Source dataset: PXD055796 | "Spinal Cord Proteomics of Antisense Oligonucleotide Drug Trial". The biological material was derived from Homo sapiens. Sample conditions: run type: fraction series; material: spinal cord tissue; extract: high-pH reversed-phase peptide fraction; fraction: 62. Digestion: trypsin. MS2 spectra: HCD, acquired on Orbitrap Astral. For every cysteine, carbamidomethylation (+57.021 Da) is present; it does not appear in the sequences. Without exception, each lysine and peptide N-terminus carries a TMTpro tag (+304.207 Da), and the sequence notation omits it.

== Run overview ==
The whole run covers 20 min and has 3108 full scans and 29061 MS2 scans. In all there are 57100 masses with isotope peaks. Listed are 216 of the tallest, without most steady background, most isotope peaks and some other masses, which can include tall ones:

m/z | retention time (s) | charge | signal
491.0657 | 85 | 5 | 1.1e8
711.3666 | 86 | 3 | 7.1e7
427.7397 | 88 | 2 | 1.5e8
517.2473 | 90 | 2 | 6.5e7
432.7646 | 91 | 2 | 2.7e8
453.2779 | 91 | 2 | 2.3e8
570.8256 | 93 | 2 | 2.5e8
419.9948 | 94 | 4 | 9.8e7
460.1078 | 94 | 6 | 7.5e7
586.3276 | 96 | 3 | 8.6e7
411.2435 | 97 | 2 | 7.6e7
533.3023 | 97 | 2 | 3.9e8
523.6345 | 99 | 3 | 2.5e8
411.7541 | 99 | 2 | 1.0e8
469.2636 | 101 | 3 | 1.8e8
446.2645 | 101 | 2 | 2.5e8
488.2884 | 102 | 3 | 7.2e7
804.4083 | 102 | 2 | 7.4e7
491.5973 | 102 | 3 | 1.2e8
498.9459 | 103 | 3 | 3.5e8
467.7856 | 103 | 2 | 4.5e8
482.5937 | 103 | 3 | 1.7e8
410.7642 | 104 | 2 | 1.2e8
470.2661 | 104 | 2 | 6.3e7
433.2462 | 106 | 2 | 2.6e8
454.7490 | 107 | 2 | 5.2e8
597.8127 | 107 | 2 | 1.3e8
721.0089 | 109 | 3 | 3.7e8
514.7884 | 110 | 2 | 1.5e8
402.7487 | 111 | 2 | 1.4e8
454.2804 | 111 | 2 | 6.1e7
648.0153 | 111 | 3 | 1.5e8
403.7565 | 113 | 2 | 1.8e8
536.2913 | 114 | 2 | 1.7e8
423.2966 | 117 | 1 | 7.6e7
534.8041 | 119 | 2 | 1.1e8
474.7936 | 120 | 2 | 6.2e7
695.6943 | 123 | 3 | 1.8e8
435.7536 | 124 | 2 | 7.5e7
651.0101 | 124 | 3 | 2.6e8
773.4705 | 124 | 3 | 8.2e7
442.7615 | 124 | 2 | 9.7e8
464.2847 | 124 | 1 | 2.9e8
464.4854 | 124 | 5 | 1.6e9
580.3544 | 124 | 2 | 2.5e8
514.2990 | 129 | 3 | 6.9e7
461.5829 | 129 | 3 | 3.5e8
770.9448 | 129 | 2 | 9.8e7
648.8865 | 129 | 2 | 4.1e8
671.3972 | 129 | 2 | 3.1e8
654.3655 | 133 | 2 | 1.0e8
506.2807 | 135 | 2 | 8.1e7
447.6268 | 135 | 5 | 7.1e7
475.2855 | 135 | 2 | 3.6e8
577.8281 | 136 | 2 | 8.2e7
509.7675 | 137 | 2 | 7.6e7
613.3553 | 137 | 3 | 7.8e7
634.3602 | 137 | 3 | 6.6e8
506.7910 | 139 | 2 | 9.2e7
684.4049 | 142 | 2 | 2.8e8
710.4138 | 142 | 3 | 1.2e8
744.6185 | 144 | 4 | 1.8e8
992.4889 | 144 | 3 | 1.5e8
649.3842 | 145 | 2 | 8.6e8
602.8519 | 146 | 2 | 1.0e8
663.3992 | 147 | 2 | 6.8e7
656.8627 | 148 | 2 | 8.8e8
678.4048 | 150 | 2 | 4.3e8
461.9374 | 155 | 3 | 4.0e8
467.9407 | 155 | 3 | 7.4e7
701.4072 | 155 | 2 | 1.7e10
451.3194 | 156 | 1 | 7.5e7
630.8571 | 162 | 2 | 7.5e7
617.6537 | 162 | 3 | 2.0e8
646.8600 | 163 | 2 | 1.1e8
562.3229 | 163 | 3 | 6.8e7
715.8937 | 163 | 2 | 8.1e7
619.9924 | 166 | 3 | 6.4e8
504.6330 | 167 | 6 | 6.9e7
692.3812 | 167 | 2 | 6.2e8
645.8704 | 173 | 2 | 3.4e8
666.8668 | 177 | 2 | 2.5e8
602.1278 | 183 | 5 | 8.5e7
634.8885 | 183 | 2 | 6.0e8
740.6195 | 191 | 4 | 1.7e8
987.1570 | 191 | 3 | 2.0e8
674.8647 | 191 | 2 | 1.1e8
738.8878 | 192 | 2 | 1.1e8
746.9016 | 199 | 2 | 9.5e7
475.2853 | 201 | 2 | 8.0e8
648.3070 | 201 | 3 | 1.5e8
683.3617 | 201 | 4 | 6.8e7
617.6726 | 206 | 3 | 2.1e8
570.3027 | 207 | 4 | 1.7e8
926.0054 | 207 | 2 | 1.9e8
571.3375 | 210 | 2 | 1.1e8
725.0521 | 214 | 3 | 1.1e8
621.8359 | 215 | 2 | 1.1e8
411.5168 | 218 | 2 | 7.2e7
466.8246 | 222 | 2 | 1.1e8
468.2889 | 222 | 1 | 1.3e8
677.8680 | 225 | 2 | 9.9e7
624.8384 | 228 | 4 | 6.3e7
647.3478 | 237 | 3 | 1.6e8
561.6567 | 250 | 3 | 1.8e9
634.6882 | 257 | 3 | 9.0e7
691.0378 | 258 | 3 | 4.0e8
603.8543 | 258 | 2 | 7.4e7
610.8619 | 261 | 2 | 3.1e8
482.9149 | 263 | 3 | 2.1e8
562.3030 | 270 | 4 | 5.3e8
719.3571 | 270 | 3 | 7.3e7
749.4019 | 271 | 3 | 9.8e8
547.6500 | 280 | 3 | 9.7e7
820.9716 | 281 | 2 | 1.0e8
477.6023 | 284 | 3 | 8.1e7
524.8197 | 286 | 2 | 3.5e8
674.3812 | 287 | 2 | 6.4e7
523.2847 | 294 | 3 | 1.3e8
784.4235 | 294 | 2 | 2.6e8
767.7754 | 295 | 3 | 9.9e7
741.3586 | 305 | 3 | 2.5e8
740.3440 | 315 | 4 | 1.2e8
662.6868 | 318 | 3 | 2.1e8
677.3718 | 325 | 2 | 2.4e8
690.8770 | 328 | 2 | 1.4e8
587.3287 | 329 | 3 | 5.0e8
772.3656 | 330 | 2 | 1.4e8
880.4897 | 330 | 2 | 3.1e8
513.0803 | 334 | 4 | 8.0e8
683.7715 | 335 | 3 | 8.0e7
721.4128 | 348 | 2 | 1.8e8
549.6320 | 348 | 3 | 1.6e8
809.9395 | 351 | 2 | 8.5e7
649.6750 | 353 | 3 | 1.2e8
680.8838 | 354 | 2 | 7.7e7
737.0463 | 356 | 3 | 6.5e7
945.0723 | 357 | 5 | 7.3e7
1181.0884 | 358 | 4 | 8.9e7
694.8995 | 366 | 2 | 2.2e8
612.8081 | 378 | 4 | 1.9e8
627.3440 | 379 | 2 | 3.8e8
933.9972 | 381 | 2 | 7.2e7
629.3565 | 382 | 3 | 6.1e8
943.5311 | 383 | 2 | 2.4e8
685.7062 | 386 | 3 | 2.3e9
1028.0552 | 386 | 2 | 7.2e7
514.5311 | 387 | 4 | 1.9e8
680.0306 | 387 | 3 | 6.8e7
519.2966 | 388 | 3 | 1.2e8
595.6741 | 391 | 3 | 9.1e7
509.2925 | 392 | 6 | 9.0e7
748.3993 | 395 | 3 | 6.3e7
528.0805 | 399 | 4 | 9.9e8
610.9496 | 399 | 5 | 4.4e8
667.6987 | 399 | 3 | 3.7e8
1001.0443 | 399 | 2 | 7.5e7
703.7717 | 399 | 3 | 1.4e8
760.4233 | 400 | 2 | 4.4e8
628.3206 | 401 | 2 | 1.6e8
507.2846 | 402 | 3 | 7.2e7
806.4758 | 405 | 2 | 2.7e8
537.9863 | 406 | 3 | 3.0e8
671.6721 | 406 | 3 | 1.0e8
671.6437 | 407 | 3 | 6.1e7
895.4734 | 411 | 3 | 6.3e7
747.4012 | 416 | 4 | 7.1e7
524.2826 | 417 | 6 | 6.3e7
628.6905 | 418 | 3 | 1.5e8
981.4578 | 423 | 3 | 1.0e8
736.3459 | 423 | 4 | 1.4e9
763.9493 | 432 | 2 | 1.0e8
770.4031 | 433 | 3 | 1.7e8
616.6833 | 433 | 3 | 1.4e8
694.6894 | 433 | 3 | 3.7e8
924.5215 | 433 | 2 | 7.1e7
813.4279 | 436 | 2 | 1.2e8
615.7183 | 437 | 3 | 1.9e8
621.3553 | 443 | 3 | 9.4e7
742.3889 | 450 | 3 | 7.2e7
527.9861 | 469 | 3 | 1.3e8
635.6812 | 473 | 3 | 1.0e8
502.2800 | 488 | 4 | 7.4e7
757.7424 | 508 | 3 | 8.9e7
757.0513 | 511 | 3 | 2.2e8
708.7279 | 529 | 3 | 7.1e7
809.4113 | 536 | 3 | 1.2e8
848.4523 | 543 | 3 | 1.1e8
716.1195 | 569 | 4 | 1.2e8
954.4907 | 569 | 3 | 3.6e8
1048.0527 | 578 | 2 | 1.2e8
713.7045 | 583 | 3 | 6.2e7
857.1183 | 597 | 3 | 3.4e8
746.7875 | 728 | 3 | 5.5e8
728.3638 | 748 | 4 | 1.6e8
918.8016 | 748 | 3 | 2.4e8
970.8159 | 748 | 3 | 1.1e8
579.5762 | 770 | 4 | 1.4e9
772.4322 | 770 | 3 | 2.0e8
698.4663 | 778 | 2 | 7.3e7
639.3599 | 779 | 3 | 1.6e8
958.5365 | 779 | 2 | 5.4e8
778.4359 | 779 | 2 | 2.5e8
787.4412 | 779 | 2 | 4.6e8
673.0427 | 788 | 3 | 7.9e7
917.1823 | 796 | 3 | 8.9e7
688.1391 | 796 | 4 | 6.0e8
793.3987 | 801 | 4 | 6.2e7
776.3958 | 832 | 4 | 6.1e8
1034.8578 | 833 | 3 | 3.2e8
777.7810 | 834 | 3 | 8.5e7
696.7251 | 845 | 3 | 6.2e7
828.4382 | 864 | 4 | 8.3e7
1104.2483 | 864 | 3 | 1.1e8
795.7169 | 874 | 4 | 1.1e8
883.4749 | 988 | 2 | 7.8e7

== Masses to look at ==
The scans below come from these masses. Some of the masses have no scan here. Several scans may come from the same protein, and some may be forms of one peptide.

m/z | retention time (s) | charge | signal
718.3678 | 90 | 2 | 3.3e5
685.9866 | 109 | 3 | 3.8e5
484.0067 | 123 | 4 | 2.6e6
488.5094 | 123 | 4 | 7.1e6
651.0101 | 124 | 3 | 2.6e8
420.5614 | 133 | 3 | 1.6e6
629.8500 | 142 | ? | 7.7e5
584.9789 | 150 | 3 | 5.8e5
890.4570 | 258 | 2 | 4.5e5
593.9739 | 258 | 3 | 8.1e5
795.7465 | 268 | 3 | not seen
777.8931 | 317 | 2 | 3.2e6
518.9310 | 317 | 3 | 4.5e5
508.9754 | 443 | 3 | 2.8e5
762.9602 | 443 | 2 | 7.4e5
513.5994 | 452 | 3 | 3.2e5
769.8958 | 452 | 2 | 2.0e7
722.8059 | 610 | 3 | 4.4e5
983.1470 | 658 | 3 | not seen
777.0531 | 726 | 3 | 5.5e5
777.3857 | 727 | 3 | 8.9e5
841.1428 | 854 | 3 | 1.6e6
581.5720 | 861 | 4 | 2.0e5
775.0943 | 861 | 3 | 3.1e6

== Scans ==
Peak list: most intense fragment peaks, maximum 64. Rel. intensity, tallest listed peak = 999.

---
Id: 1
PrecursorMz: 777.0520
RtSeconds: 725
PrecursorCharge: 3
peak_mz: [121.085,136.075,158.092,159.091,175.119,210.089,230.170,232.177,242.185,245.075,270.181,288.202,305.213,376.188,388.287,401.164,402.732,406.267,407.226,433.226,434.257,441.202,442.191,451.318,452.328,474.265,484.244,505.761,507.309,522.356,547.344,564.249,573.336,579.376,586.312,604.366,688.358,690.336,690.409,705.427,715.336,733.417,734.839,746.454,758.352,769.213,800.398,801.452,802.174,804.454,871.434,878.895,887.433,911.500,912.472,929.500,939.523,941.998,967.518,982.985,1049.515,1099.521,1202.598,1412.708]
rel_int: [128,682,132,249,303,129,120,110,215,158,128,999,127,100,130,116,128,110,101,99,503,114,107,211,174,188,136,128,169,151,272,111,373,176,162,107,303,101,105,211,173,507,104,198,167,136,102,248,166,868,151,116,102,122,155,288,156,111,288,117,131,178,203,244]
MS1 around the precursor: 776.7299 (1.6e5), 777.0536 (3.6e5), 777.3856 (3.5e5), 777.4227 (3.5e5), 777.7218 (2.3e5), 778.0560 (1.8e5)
Annotated peaks: 175.119 y1 +R; 288.202 y2 +L; 474.265 y4 +AD; 573.336 y5 +V; 688.358 y6 +D; 801.452 y7 +L; 929.500 y8 +Q; 1202.598 y11 +GSE; 434.257 b1 +E; 547.344 b2 +L; 733.417 b3 +W; 804.454 b4 +A; 967.518 b5 +Y; 158.092 y1-NH3; 911.500 y8-H2O; 912.472 y8-NH3; 406.267 a1; 705.427 a3; 939.523 a5; 401.164 internal-DVAD; 136.075 Y immonium; 159.091 W immonium; 305.213 cleaved tag
Rank 1: ELWAYCGSEQLDVADLR
Probability correct: 99%
Protein: Methionine synthase (MTR, Q99707)

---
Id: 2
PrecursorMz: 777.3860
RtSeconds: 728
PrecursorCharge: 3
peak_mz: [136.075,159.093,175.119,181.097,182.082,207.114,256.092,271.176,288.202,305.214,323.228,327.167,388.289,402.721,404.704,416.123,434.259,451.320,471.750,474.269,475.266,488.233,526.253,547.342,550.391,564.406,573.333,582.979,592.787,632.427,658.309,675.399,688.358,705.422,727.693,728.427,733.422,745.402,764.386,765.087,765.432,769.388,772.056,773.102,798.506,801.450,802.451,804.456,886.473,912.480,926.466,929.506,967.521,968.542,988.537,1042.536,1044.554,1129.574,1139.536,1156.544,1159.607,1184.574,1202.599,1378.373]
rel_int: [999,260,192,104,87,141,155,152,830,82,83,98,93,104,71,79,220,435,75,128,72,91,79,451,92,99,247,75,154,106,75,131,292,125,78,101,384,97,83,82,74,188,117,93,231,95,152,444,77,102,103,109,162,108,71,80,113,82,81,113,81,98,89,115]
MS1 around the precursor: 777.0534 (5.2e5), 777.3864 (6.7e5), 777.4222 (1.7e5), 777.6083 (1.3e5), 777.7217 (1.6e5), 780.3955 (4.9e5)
Annotated peaks: 175.119 y1 +R; 288.202 y2 +L; 474.269 y4 +AD; 573.333 y5 +V; 688.358 y6 +D; 801.450 y7 +L; 929.506 y8 +Q; 1202.599 y11 +GSE; 434.259 b1 +E; 547.342 b2 +L; 733.422 b3 +W; 804.456 b4 +A; 967.521 b5 +Y; 1184.574 b7 +CG; 271.176 y2-NH3; 912.480 y8-NH3; 705.422 a3; 136.075 Y immonium; 159.093 W immonium; 305.214 cleaved tag; 802.451 y7 isotope
Rank 1: ELWAYCGSEQLDVADLR with an M+1 precursor
Probability correct: 99%
Protein: Methionine synthase (MTR, Q99707)

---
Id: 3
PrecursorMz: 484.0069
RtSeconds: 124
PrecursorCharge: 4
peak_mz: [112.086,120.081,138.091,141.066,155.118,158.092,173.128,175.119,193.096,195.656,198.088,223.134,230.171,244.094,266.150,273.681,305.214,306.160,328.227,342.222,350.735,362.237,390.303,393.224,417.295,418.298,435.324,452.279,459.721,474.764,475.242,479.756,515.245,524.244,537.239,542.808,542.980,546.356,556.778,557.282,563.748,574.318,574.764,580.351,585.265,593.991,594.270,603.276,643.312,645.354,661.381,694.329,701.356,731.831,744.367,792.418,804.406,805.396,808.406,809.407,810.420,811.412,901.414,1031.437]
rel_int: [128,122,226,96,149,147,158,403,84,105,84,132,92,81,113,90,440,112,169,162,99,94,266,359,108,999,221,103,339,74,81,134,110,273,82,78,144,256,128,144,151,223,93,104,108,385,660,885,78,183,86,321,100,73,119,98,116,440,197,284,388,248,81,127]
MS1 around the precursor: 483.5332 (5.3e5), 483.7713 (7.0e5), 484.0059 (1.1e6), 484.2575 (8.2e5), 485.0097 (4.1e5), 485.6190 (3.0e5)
Annotated peaks: no assignments
Rank 1: not identified

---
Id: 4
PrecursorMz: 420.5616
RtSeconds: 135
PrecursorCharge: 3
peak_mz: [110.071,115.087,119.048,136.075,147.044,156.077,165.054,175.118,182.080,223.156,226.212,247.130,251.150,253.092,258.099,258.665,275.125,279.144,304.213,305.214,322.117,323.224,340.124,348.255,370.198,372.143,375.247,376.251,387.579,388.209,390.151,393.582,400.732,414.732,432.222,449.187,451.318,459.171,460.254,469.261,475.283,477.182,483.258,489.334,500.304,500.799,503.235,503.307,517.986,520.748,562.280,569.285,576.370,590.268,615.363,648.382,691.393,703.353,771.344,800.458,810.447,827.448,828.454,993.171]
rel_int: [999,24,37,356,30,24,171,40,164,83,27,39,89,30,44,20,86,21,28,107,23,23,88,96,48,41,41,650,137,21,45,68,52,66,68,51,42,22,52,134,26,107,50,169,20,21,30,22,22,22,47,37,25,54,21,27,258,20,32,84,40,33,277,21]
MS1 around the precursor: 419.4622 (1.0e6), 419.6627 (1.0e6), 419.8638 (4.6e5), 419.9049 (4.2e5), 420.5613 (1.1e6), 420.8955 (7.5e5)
Annotated peaks: 182.080 y1 +Y; 432.222 y3 +HI; 569.285 y4 +H; 771.344 y6 +SD; 376.251 b1 +A; 489.334 b2 +L; 576.370 b3 +S; 691.393 b4 +D; 828.454 b5 +H; 414.732 b5 2+; 483.258 b6 2+ +H; 810.447 b5-H2O; 348.255 a1; 800.458 a5; 223.156 internal-HI-CO; 247.130 internal-HH-CO; 251.150 internal-HI; 253.092 internal-DH; 275.125 internal-HH; 340.124 internal-SDH; 388.209 internal-HHI; 390.151 internal-DHH; 477.182 internal-SDHH; 503.235 internal-DHHI; 110.071 H immonium; 136.075 Y immonium; 305.214 cleaved tag
Rank 1: ALSDHHIY
Probability correct: 99%
Protein: Fructose-bisphosphate aldolase A (ALDOA, P04075)

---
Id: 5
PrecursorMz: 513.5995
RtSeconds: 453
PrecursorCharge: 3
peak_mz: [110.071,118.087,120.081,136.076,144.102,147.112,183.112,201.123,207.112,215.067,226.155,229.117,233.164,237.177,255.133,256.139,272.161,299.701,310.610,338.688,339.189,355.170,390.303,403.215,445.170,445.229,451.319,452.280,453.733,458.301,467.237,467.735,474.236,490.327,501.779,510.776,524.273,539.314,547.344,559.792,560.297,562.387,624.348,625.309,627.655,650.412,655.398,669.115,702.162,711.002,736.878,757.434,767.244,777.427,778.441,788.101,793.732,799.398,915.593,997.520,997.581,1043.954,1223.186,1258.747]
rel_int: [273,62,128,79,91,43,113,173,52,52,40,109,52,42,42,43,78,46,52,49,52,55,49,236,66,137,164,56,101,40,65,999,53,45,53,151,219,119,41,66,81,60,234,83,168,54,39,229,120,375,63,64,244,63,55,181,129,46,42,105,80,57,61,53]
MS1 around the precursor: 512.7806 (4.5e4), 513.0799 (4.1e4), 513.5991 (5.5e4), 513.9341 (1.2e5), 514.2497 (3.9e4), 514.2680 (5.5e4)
Annotated peaks: 118.087 y1 +V; 452.280 b1 +F; 539.314 b2 +S; 338.688 b3 2+ +H; 403.215 b4 2+ +E; 467.735 b5 2+ +E; 524.273 b6 2+ +I; 559.792 b7 2+ +A; 625.309 b8 2+ +M; 201.123 y2-H2O; 272.161 y3-H2O; 474.236 y5-H2O; 110.071 H immonium; 120.081 F immonium; 560.297 b7 2+ isotope
Rank 1: FSHEEIAMATV
Probability correct: 99%
Protein: Fructose-bisphosphate aldolase A (ALDOA, P04075)

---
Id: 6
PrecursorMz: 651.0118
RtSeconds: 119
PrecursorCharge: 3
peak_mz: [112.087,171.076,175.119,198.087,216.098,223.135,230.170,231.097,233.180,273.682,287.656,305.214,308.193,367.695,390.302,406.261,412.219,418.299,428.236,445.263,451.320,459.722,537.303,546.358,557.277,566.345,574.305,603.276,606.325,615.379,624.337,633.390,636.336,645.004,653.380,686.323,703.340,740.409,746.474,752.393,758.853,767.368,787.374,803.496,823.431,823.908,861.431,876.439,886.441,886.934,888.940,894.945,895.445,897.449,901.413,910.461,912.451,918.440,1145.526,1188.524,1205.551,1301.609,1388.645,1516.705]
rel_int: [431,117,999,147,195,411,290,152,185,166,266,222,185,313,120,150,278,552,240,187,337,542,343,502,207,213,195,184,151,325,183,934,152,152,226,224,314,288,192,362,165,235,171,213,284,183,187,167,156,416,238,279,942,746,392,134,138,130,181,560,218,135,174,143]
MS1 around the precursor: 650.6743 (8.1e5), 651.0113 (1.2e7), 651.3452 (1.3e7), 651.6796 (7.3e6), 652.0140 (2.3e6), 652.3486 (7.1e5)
Annotated peaks: 175.119 y1 +R; 445.263 y3 +NR; 223.135 y3 2+; 574.305 y4 +E; 287.656 y4 2+; 703.340 y5 +E; 918.440 y7 +NT; 459.722 y7 2+; 1205.551 y10 +GTE; 603.276 y10 2+; 767.368 y13 2+ +QSI; 418.299 b1 +L; 546.358 b2 +Q; 633.390 b3 +S; 746.474 b4 +I; 803.496 b5 +G; 428.236 y3-NH3; 557.277 y4-NH3; 686.323 y5-NH3; 787.374 y6-NH3; 901.413 y7-NH3; 1188.524 y10-NH3; 1301.609 y11-NH3; 1388.645 y12-NH3; 1516.705 y13-NH3; 758.853 y13-NH3 2+; 615.379 b3-H2O; 390.302 a1; 645.004 parent-H2O 3+; 198.087 internal-QS-H2O; 216.098 internal-QS; 231.097 internal-TE; 112.087 R-NH3 immonium; 305.214 cleaved tag
Rank 1: LQSIGTENTEENRR
Probability correct: 99%
Protein: Fructose-bisphosphate aldolase A (ALDOA, P04075)

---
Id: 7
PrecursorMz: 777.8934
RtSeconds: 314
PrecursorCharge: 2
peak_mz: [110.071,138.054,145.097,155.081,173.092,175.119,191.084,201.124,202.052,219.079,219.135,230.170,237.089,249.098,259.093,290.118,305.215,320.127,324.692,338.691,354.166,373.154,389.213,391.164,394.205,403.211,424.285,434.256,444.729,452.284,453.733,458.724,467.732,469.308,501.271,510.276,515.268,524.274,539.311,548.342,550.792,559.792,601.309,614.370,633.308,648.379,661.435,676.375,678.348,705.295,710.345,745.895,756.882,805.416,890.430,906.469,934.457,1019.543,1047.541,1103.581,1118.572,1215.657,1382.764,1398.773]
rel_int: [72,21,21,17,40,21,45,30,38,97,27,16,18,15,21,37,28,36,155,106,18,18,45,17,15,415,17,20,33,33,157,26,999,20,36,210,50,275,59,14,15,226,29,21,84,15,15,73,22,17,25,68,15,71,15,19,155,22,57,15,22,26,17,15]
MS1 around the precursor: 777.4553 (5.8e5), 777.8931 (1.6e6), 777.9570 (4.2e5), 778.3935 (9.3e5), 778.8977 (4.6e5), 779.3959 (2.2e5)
Compared with scan 5, this peptide measures about 16.00 Da heavier. Recurring here: that scan's b1, b2, b5 2+, b6 2+ and b7 2+. Shifted by that mass, divided by the ion's charge: scan 5's b8 2+ to 633.308.
Annotated peaks: 219.135 y2 +TV; 452.284 b1 +F; 539.311 b2 +S; 676.375 b3 +H; 805.416 b4 +E; 934.457 b5 +E; 467.732 b5 2+; 1047.541 b6 +I; 524.274 b6 2+; 1118.572 b7 +A; 559.792 b7 2+; 633.308 b8 2+ +M(ox); 201.124 y2-H2O; 458.724 b5-H2O 2+; 515.268 b6-H2O 2+; 550.792 b7-H2O 2+; 710.345 b10-H2O 2+; 424.285 a1; 648.379 a3; 1019.543 a6; 745.895 parent-CH4SO 2+; 145.097 internal-AT-CO; 155.081 internal-AT-H2O; 173.092 internal-AT; 191.084 internal-AM(ox)-CO; 219.079 internal-AM(ox); 259.093 internal-EE; 290.118 internal-AM(ox)A; 320.127 internal-M(ox)AT; 391.164 internal-AM(ox)AT; 110.071 H immonium; 305.215 cleaved tag
Rank 1: FSHEEIAM(ox)ATV
Probability correct: 99%
Protein: Fructose-bisphosphate aldolase A (ALDOA, P04075)

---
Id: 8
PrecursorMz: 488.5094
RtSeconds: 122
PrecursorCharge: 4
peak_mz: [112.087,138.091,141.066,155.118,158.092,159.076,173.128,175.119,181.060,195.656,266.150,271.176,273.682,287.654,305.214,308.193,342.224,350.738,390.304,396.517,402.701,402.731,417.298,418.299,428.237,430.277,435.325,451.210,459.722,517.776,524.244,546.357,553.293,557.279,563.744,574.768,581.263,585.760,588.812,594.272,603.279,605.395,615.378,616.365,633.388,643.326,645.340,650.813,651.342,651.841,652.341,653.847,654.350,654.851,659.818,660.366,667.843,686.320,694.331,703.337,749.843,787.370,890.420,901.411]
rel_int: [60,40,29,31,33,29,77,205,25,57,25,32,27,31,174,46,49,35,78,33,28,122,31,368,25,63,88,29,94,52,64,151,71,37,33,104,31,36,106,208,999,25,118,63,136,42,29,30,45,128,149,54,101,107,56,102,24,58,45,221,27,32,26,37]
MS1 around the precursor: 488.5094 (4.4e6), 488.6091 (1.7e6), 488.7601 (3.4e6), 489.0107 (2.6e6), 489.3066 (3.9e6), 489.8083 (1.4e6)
Same neutral mass as scan 6, in a different charge state and at about the same time. Shared peaks include scan 6's b1, b2, b3, y1, y4 2+, y7 2+ and y10 2+.
Annotated peaks: 175.119 y1 +R; 287.654 y4 2+ +ENR; 402.701 y6 2+ +TE; 459.722 y7 2+ +N; 524.244 y8 2+ +E; 574.768 y9 2+ +T; 603.279 y10 2+ +G; 659.818 y11 2+ +I; 418.299 b1 +L; 546.357 b2 +Q; 633.388 b3 +S; 158.092 y1-NH3; 428.237 y3-NH3; 557.279 y4-NH3; 686.320 y5-NH3; 787.370 y6-NH3; 901.411 y7-NH3; 451.210 y7-NH3 2+; 594.272 y10-H2O 2+; 650.813 y11-H2O 2+; 694.331 y12-H2O 2+; 615.378 b3-H2O; 616.365 b3-NH3; 390.304 a1; 605.395 a3; 141.066 internal-GT-H2O; 159.076 internal-GT; 112.087 R-NH3 immonium; 305.214 cleaved tag
Rank 1: LQSIGTENTEENRR
Probability correct: 99%
Protein: Fructose-bisphosphate aldolase A (ALDOA, P04075)

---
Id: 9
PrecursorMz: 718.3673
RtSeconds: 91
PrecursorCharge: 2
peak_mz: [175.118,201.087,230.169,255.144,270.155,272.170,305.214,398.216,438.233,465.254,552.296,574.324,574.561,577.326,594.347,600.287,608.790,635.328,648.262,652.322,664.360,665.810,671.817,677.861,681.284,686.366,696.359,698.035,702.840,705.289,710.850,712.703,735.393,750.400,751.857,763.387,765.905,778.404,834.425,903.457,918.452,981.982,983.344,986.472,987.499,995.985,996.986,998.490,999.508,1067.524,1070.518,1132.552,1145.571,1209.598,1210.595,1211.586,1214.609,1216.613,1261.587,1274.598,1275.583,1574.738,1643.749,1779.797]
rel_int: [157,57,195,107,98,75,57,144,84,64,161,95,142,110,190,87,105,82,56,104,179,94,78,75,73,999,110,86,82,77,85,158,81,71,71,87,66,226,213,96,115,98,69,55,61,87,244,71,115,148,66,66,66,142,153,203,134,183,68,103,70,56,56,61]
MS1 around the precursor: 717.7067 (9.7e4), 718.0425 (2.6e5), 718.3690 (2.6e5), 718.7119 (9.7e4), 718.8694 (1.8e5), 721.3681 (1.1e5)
Annotated peaks: 175.118 y1 +R; 272.170 y2 +P; 577.326 b3 +SAN; 664.360 b4 +S; 778.404 b5 +N; 255.144 y2-NH3; 750.400 a5; 686.366 parent-CH4SO 2+; 305.214 cleaved tag
Rank 1: SANSNPAM(ox)APR
Probability correct: 90%
Protein: Somatostatin (SST, P61278)

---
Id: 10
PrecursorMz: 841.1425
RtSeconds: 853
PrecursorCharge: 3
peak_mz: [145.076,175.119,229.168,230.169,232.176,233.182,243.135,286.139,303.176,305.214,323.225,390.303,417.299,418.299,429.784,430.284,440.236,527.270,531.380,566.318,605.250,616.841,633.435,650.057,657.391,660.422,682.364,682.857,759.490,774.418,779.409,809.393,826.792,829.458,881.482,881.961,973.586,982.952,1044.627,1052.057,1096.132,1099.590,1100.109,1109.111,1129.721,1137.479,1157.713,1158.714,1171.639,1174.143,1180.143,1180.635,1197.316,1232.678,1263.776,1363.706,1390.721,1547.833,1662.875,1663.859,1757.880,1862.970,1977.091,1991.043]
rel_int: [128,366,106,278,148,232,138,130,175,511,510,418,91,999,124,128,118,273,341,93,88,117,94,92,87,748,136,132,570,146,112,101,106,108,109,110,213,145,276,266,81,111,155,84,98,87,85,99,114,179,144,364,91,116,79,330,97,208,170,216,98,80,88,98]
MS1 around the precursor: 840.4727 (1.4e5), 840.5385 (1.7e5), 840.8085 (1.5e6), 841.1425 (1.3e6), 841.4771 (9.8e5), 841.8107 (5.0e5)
Annotated peaks: no assignments
Rank 1: unknown

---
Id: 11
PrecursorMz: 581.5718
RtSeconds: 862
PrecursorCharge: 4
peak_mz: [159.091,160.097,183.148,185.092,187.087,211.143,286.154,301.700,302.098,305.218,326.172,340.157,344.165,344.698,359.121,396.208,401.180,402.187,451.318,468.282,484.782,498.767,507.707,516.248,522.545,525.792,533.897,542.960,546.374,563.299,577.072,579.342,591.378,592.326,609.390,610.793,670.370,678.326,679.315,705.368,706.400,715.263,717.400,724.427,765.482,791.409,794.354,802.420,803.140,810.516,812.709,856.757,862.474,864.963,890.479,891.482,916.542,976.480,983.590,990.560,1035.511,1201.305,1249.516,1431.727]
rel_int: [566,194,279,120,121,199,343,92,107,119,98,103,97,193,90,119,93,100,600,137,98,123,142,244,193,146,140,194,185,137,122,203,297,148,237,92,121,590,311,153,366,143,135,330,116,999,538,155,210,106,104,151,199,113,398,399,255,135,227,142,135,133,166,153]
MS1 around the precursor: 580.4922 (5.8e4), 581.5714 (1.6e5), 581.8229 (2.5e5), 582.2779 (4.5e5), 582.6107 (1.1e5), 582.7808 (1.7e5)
Annotated peaks: 451.318 y1 +K; 609.390 y3 +GT; 717.400 y10 2+; 563.299 b2 +EE; 678.326 b3 +D; 791.409 b4 +L; 890.479 b5 +V; 591.378 y3-H2O; 706.400 y4-H2O; 916.542 y6-H2O; 577.072 parent-H2O 4+; 326.172 internal-DPL; 401.180 internal-WVD; 159.091 W immonium; 891.482 b5 isotope
Rank 1: EEDLVVWVDPLDGTK
Probability correct: 99%
Protein: 3'(2'),5'-bisphosphate nucleotidase 1 (BPNT1, O95861)

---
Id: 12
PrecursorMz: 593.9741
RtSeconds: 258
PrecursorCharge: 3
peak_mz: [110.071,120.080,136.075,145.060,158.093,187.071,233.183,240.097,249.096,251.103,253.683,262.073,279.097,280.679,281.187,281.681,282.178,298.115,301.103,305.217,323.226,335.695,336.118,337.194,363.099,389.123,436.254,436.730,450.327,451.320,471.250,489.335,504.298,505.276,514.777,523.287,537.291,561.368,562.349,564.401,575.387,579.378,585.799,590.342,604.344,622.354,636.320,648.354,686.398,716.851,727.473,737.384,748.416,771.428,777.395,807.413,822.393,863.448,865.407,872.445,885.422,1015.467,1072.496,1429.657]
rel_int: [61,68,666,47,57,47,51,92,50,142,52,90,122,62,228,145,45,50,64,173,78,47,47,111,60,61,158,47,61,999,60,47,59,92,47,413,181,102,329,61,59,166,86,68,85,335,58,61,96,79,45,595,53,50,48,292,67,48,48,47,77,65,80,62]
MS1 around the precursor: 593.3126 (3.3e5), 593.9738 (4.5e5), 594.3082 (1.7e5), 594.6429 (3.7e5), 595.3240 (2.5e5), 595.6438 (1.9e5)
Annotated peaks: 451.320 y1 +K; 579.378 y2 +Q; 436.254 b1 +M; 523.287 b2 +S; 622.354 b3 +V; 737.384 b4 +D; 1015.467 b6 +YN(deam); 1072.496 b7 +G; 561.368 y2-H2O; 562.349 y2-NH3; 281.681 y2-NH3 2+; 748.416 y4-NH3; 863.448 y5-NH3; 505.276 b2-H2O; 604.344 b3-H2O; 187.071 internal-GE; 251.103 internal-DY-CO; 279.097 internal-DY; 336.118 internal-YN(deam)G; 136.075 Y immonium; 305.217 cleaved tag
Rank 1: MSVDYN(deam)GEQK
Probability correct: 95%
Protein: Inactive phospholipase C-like protein 1 (PLCL1, Q15111)

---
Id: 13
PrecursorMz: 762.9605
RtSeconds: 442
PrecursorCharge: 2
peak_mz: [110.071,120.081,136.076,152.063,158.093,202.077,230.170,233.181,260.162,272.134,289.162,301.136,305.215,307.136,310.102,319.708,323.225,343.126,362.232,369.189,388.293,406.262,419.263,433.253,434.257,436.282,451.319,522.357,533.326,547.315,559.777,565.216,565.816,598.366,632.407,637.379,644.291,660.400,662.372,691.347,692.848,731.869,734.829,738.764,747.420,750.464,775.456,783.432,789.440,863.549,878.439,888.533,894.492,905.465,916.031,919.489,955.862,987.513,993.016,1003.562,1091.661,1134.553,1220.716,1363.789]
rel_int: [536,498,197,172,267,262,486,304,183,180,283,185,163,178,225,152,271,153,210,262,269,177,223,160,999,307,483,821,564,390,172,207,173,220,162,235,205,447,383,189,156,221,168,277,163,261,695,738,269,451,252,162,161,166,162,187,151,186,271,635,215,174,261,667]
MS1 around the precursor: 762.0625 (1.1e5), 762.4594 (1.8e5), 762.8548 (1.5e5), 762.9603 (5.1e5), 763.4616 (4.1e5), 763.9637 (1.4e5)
Annotated peaks: 451.319 y1 +K; 522.357 y2 +A; 637.379 y3 +D; 750.464 y4 +L; 863.549 y5 +I; 1091.661 y7 +VE; 434.257 b1 +E; 533.326 b2 +V; 662.372 b3 +E; 775.456 b4 +I; 888.533 b5 +L; 1003.562 b6 +D; 406.262 a1; 305.215 cleaved tag
Rank 1: EVEILDAK
Probability correct: 99%
Protein: Very-long-chain enoyl-CoA reductase (TECR, Q9NZ01)

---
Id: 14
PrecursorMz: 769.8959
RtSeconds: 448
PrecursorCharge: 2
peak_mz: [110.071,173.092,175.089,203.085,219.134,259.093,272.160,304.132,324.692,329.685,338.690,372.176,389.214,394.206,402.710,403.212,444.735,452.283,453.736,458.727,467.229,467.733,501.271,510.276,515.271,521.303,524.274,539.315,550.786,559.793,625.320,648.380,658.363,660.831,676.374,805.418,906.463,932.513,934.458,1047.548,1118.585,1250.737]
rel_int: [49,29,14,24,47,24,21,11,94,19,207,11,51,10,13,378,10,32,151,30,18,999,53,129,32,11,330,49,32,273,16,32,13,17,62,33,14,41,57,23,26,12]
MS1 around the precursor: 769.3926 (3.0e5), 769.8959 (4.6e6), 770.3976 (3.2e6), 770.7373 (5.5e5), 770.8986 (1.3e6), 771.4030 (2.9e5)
The same neutral mass as scan 5, in a different charge state and at about the same time. The peaks in common include that scan's b1, b2, b5 2+, b6 2+, b7 2+ and b8 2+.
Annotated peaks: 219.134 y2 +TV; 452.283 b1 +F; 539.315 b2 +S; 676.374 b3 +H; 805.418 b4 +E; 934.458 b5 +E; 467.733 b5 2+; 1047.548 b6 +I; 524.274 b6 2+; 1118.585 b7 +A; 559.793 b7 2+; 625.320 b8 2+ +M; 660.831 b9 2+ +A; 272.160 y3-H2O; 521.303 b2-H2O; 658.363 b3-H2O; 458.727 b5-H2O 2+; 515.271 b6-H2O 2+; 550.786 b7-H2O 2+; 648.380 a3; 906.463 a5; 173.092 internal-AT; 175.089 internal-AM-CO; 203.085 internal-AM; 259.093 internal-EE; 304.132 internal-MAT; 372.176 internal-EEI; 110.071 H immonium
Rank 1: FSHEEIAMATV
Probability correct: 99%
Protein: Fructose-bisphosphate aldolase A (ALDOA, P04075)

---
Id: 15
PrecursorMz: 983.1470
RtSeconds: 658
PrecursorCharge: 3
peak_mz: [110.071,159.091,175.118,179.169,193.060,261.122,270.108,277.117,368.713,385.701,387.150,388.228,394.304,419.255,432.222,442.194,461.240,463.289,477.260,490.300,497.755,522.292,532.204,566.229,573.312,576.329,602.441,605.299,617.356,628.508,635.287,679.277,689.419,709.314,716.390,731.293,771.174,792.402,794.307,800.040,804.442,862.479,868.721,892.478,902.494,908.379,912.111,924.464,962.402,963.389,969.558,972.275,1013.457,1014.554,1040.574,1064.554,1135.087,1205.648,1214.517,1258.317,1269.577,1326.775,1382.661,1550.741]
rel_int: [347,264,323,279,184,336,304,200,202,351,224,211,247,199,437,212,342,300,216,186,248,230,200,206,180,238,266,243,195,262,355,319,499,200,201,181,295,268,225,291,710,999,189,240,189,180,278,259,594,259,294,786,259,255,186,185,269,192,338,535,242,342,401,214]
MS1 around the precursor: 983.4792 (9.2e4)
Annotated peaks: 175.118 y1 +R; 432.222 y3 +EQ; 679.277 y5 +CS; 794.307 y6 +D; 962.402 y8 +PA; 1269.577 y11 +HGI; 635.287 y11 2+; 1382.661 y12 +I; 477.260 b2 +GD; 576.329 b3 +V; 689.419 b4 +I; 804.442 b5 +D; 1064.554 b7 +PY; 1135.087 b18 2+; 110.071 H immonium
Rank 1: GDVIDPYVCIEIHGIPADCSEQR
Probability correct: 99%
Protein: Inactive phospholipase C-like protein 1 (PLCL1, Q15111)

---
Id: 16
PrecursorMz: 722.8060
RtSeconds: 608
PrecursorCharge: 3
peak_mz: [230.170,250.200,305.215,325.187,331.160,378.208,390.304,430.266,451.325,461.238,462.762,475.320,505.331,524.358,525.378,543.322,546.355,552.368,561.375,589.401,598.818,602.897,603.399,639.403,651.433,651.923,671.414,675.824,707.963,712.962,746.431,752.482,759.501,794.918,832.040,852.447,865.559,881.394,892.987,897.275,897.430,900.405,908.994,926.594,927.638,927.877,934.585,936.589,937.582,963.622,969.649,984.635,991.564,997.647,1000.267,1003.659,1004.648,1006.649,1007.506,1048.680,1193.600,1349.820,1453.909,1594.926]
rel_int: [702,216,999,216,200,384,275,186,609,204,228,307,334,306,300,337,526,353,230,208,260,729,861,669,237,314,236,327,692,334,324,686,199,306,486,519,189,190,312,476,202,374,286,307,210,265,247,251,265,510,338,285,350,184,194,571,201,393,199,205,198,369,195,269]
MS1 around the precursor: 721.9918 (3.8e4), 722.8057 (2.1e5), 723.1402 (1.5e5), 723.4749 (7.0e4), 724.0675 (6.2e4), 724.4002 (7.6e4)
Annotated peaks: 451.325 y1 +K; 552.368 y2 +T; 639.403 y3 +S; 752.482 y4 +L; 865.559 y5 +I; 505.331 b2 +LS; 546.355 b5 2+ +PGK; 602.897 b6 2+ +L; 651.433 b7 2+ +P; 707.963 b8 2+ +I; 390.304 a1; 305.215 cleaved tag; 603.399 b6 2+ isotope
Rank 1: LSPGKLPILSTK
Probability correct: 99%
Protein: Isoform 3 of Microtubule-associated protein 4 (MAP4, P27816-3)

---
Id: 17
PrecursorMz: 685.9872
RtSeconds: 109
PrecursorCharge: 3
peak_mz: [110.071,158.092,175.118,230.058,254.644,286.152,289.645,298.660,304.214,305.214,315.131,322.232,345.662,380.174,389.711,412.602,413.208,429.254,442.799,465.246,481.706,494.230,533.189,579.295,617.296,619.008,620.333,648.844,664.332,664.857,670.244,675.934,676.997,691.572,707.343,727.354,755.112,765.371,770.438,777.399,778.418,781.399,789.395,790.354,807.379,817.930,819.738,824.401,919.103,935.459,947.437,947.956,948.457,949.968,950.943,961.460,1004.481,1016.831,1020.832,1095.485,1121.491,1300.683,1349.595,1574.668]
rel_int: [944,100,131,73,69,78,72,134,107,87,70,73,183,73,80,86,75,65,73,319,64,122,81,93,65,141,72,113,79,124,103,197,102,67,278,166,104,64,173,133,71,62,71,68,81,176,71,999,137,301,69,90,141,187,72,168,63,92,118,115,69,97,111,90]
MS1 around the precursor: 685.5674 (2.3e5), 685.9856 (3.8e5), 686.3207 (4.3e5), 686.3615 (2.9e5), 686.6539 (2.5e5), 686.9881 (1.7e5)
Annotated peaks: 175.118 y1 +R; 727.354 y5; 824.401 y6 +P; 961.460 y7 +H; 1121.491 y8 +C; 1349.595 y10 +VE; 465.246 b1 +C; 579.295 b2 +N; 707.343 b3 +Q; 935.459 b5 +VE; 1095.485 b6 +C; 158.092 y1-NH3; 286.152 y2-NH3; 807.379 y6-NH3; 1574.668 y12-NH3; 789.395 b4-NH3; 110.071 H immonium; 305.214 cleaved tag
Rank 1: CNQVECHPYFNQR
Probability correct: 99%
Protein: Aldo-keto reductase family 1 member C1 (AKR1C1, Q04828) (or a close relative)

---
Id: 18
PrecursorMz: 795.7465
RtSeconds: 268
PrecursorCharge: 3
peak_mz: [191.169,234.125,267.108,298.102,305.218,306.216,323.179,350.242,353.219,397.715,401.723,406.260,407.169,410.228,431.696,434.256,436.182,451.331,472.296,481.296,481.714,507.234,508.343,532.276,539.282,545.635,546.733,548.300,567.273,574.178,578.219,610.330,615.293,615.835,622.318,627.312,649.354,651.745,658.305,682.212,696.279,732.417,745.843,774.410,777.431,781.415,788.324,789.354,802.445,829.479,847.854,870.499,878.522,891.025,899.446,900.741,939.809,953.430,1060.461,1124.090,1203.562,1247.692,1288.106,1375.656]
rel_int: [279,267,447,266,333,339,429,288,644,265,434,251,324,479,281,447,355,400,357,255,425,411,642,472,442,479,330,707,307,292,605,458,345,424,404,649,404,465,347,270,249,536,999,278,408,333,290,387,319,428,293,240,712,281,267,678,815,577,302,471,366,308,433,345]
Annotated peaks: no assignments
Rank 1: unassigned

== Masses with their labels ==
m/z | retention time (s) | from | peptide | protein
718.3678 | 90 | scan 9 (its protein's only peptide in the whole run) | SANSNPAM(ox)APR | SST (rests on one peptide)
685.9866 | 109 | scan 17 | CNQVECHPYFNQR | AKR1C1 (or a close relative)
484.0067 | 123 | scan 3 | unknown | -
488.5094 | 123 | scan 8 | LQSIGTENTEENRR | ALDOA
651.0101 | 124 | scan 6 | LQSIGTENTEENRR | ALDOA
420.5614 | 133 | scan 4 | ALSDHHIY | ALDOA
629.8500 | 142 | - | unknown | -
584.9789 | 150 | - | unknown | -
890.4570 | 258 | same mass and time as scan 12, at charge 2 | MSVDYN(deam)GEQK | PLCL1
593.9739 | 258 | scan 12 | MSVDYN(deam)GEQK | PLCL1
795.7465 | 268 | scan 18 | unknown | -
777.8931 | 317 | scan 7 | FSHEEIAM(ox)ATV | ALDOA
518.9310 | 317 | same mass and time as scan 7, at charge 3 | FSHEEIAM(ox)ATV | ALDOA
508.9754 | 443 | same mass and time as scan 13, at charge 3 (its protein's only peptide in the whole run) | EVEILDAK | TECR (rests on one peptide)
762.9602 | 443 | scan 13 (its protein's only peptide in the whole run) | EVEILDAK | TECR (rests on one peptide)
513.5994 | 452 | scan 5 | FSHEEIAMATV | ALDOA
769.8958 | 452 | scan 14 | FSHEEIAMATV | ALDOA
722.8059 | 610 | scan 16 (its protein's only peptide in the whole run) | LSPGKLPILSTK | MAP4 (rests on one peptide)
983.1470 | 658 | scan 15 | GDVIDPYVCIEIHGIPADCSEQR | PLCL1
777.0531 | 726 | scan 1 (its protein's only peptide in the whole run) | ELWAYCGSEQLDVADLR | MTR (rests on one peptide)
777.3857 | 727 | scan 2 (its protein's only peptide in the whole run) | ELWAYCGSEQLDVADLR with an M+1 precursor | MTR (rests on one peptide)
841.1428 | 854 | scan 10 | unknown | -
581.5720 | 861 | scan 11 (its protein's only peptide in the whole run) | EEDLVVWVDPLDGTK | BPNT1 (rests on one peptide)
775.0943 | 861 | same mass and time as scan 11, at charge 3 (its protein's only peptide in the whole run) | EEDLVVWVDPLDGTK | BPNT1 (rests on one peptide)

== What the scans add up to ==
- Scans 4, 5, 6, 7, 8 and 14: 3 peptides of Fructose-bisphosphate aldolase A (ALDOA, P04075). These scans cover residues 44-57, 216-223 and 244-254 of its 364 residues.
- Scans 12 and 15: 2 peptides of Inactive phospholipase C-like protein 1 (PLCL1, Q15111). These scans cover residues 568-577 and 743-765 of its 1095 residues.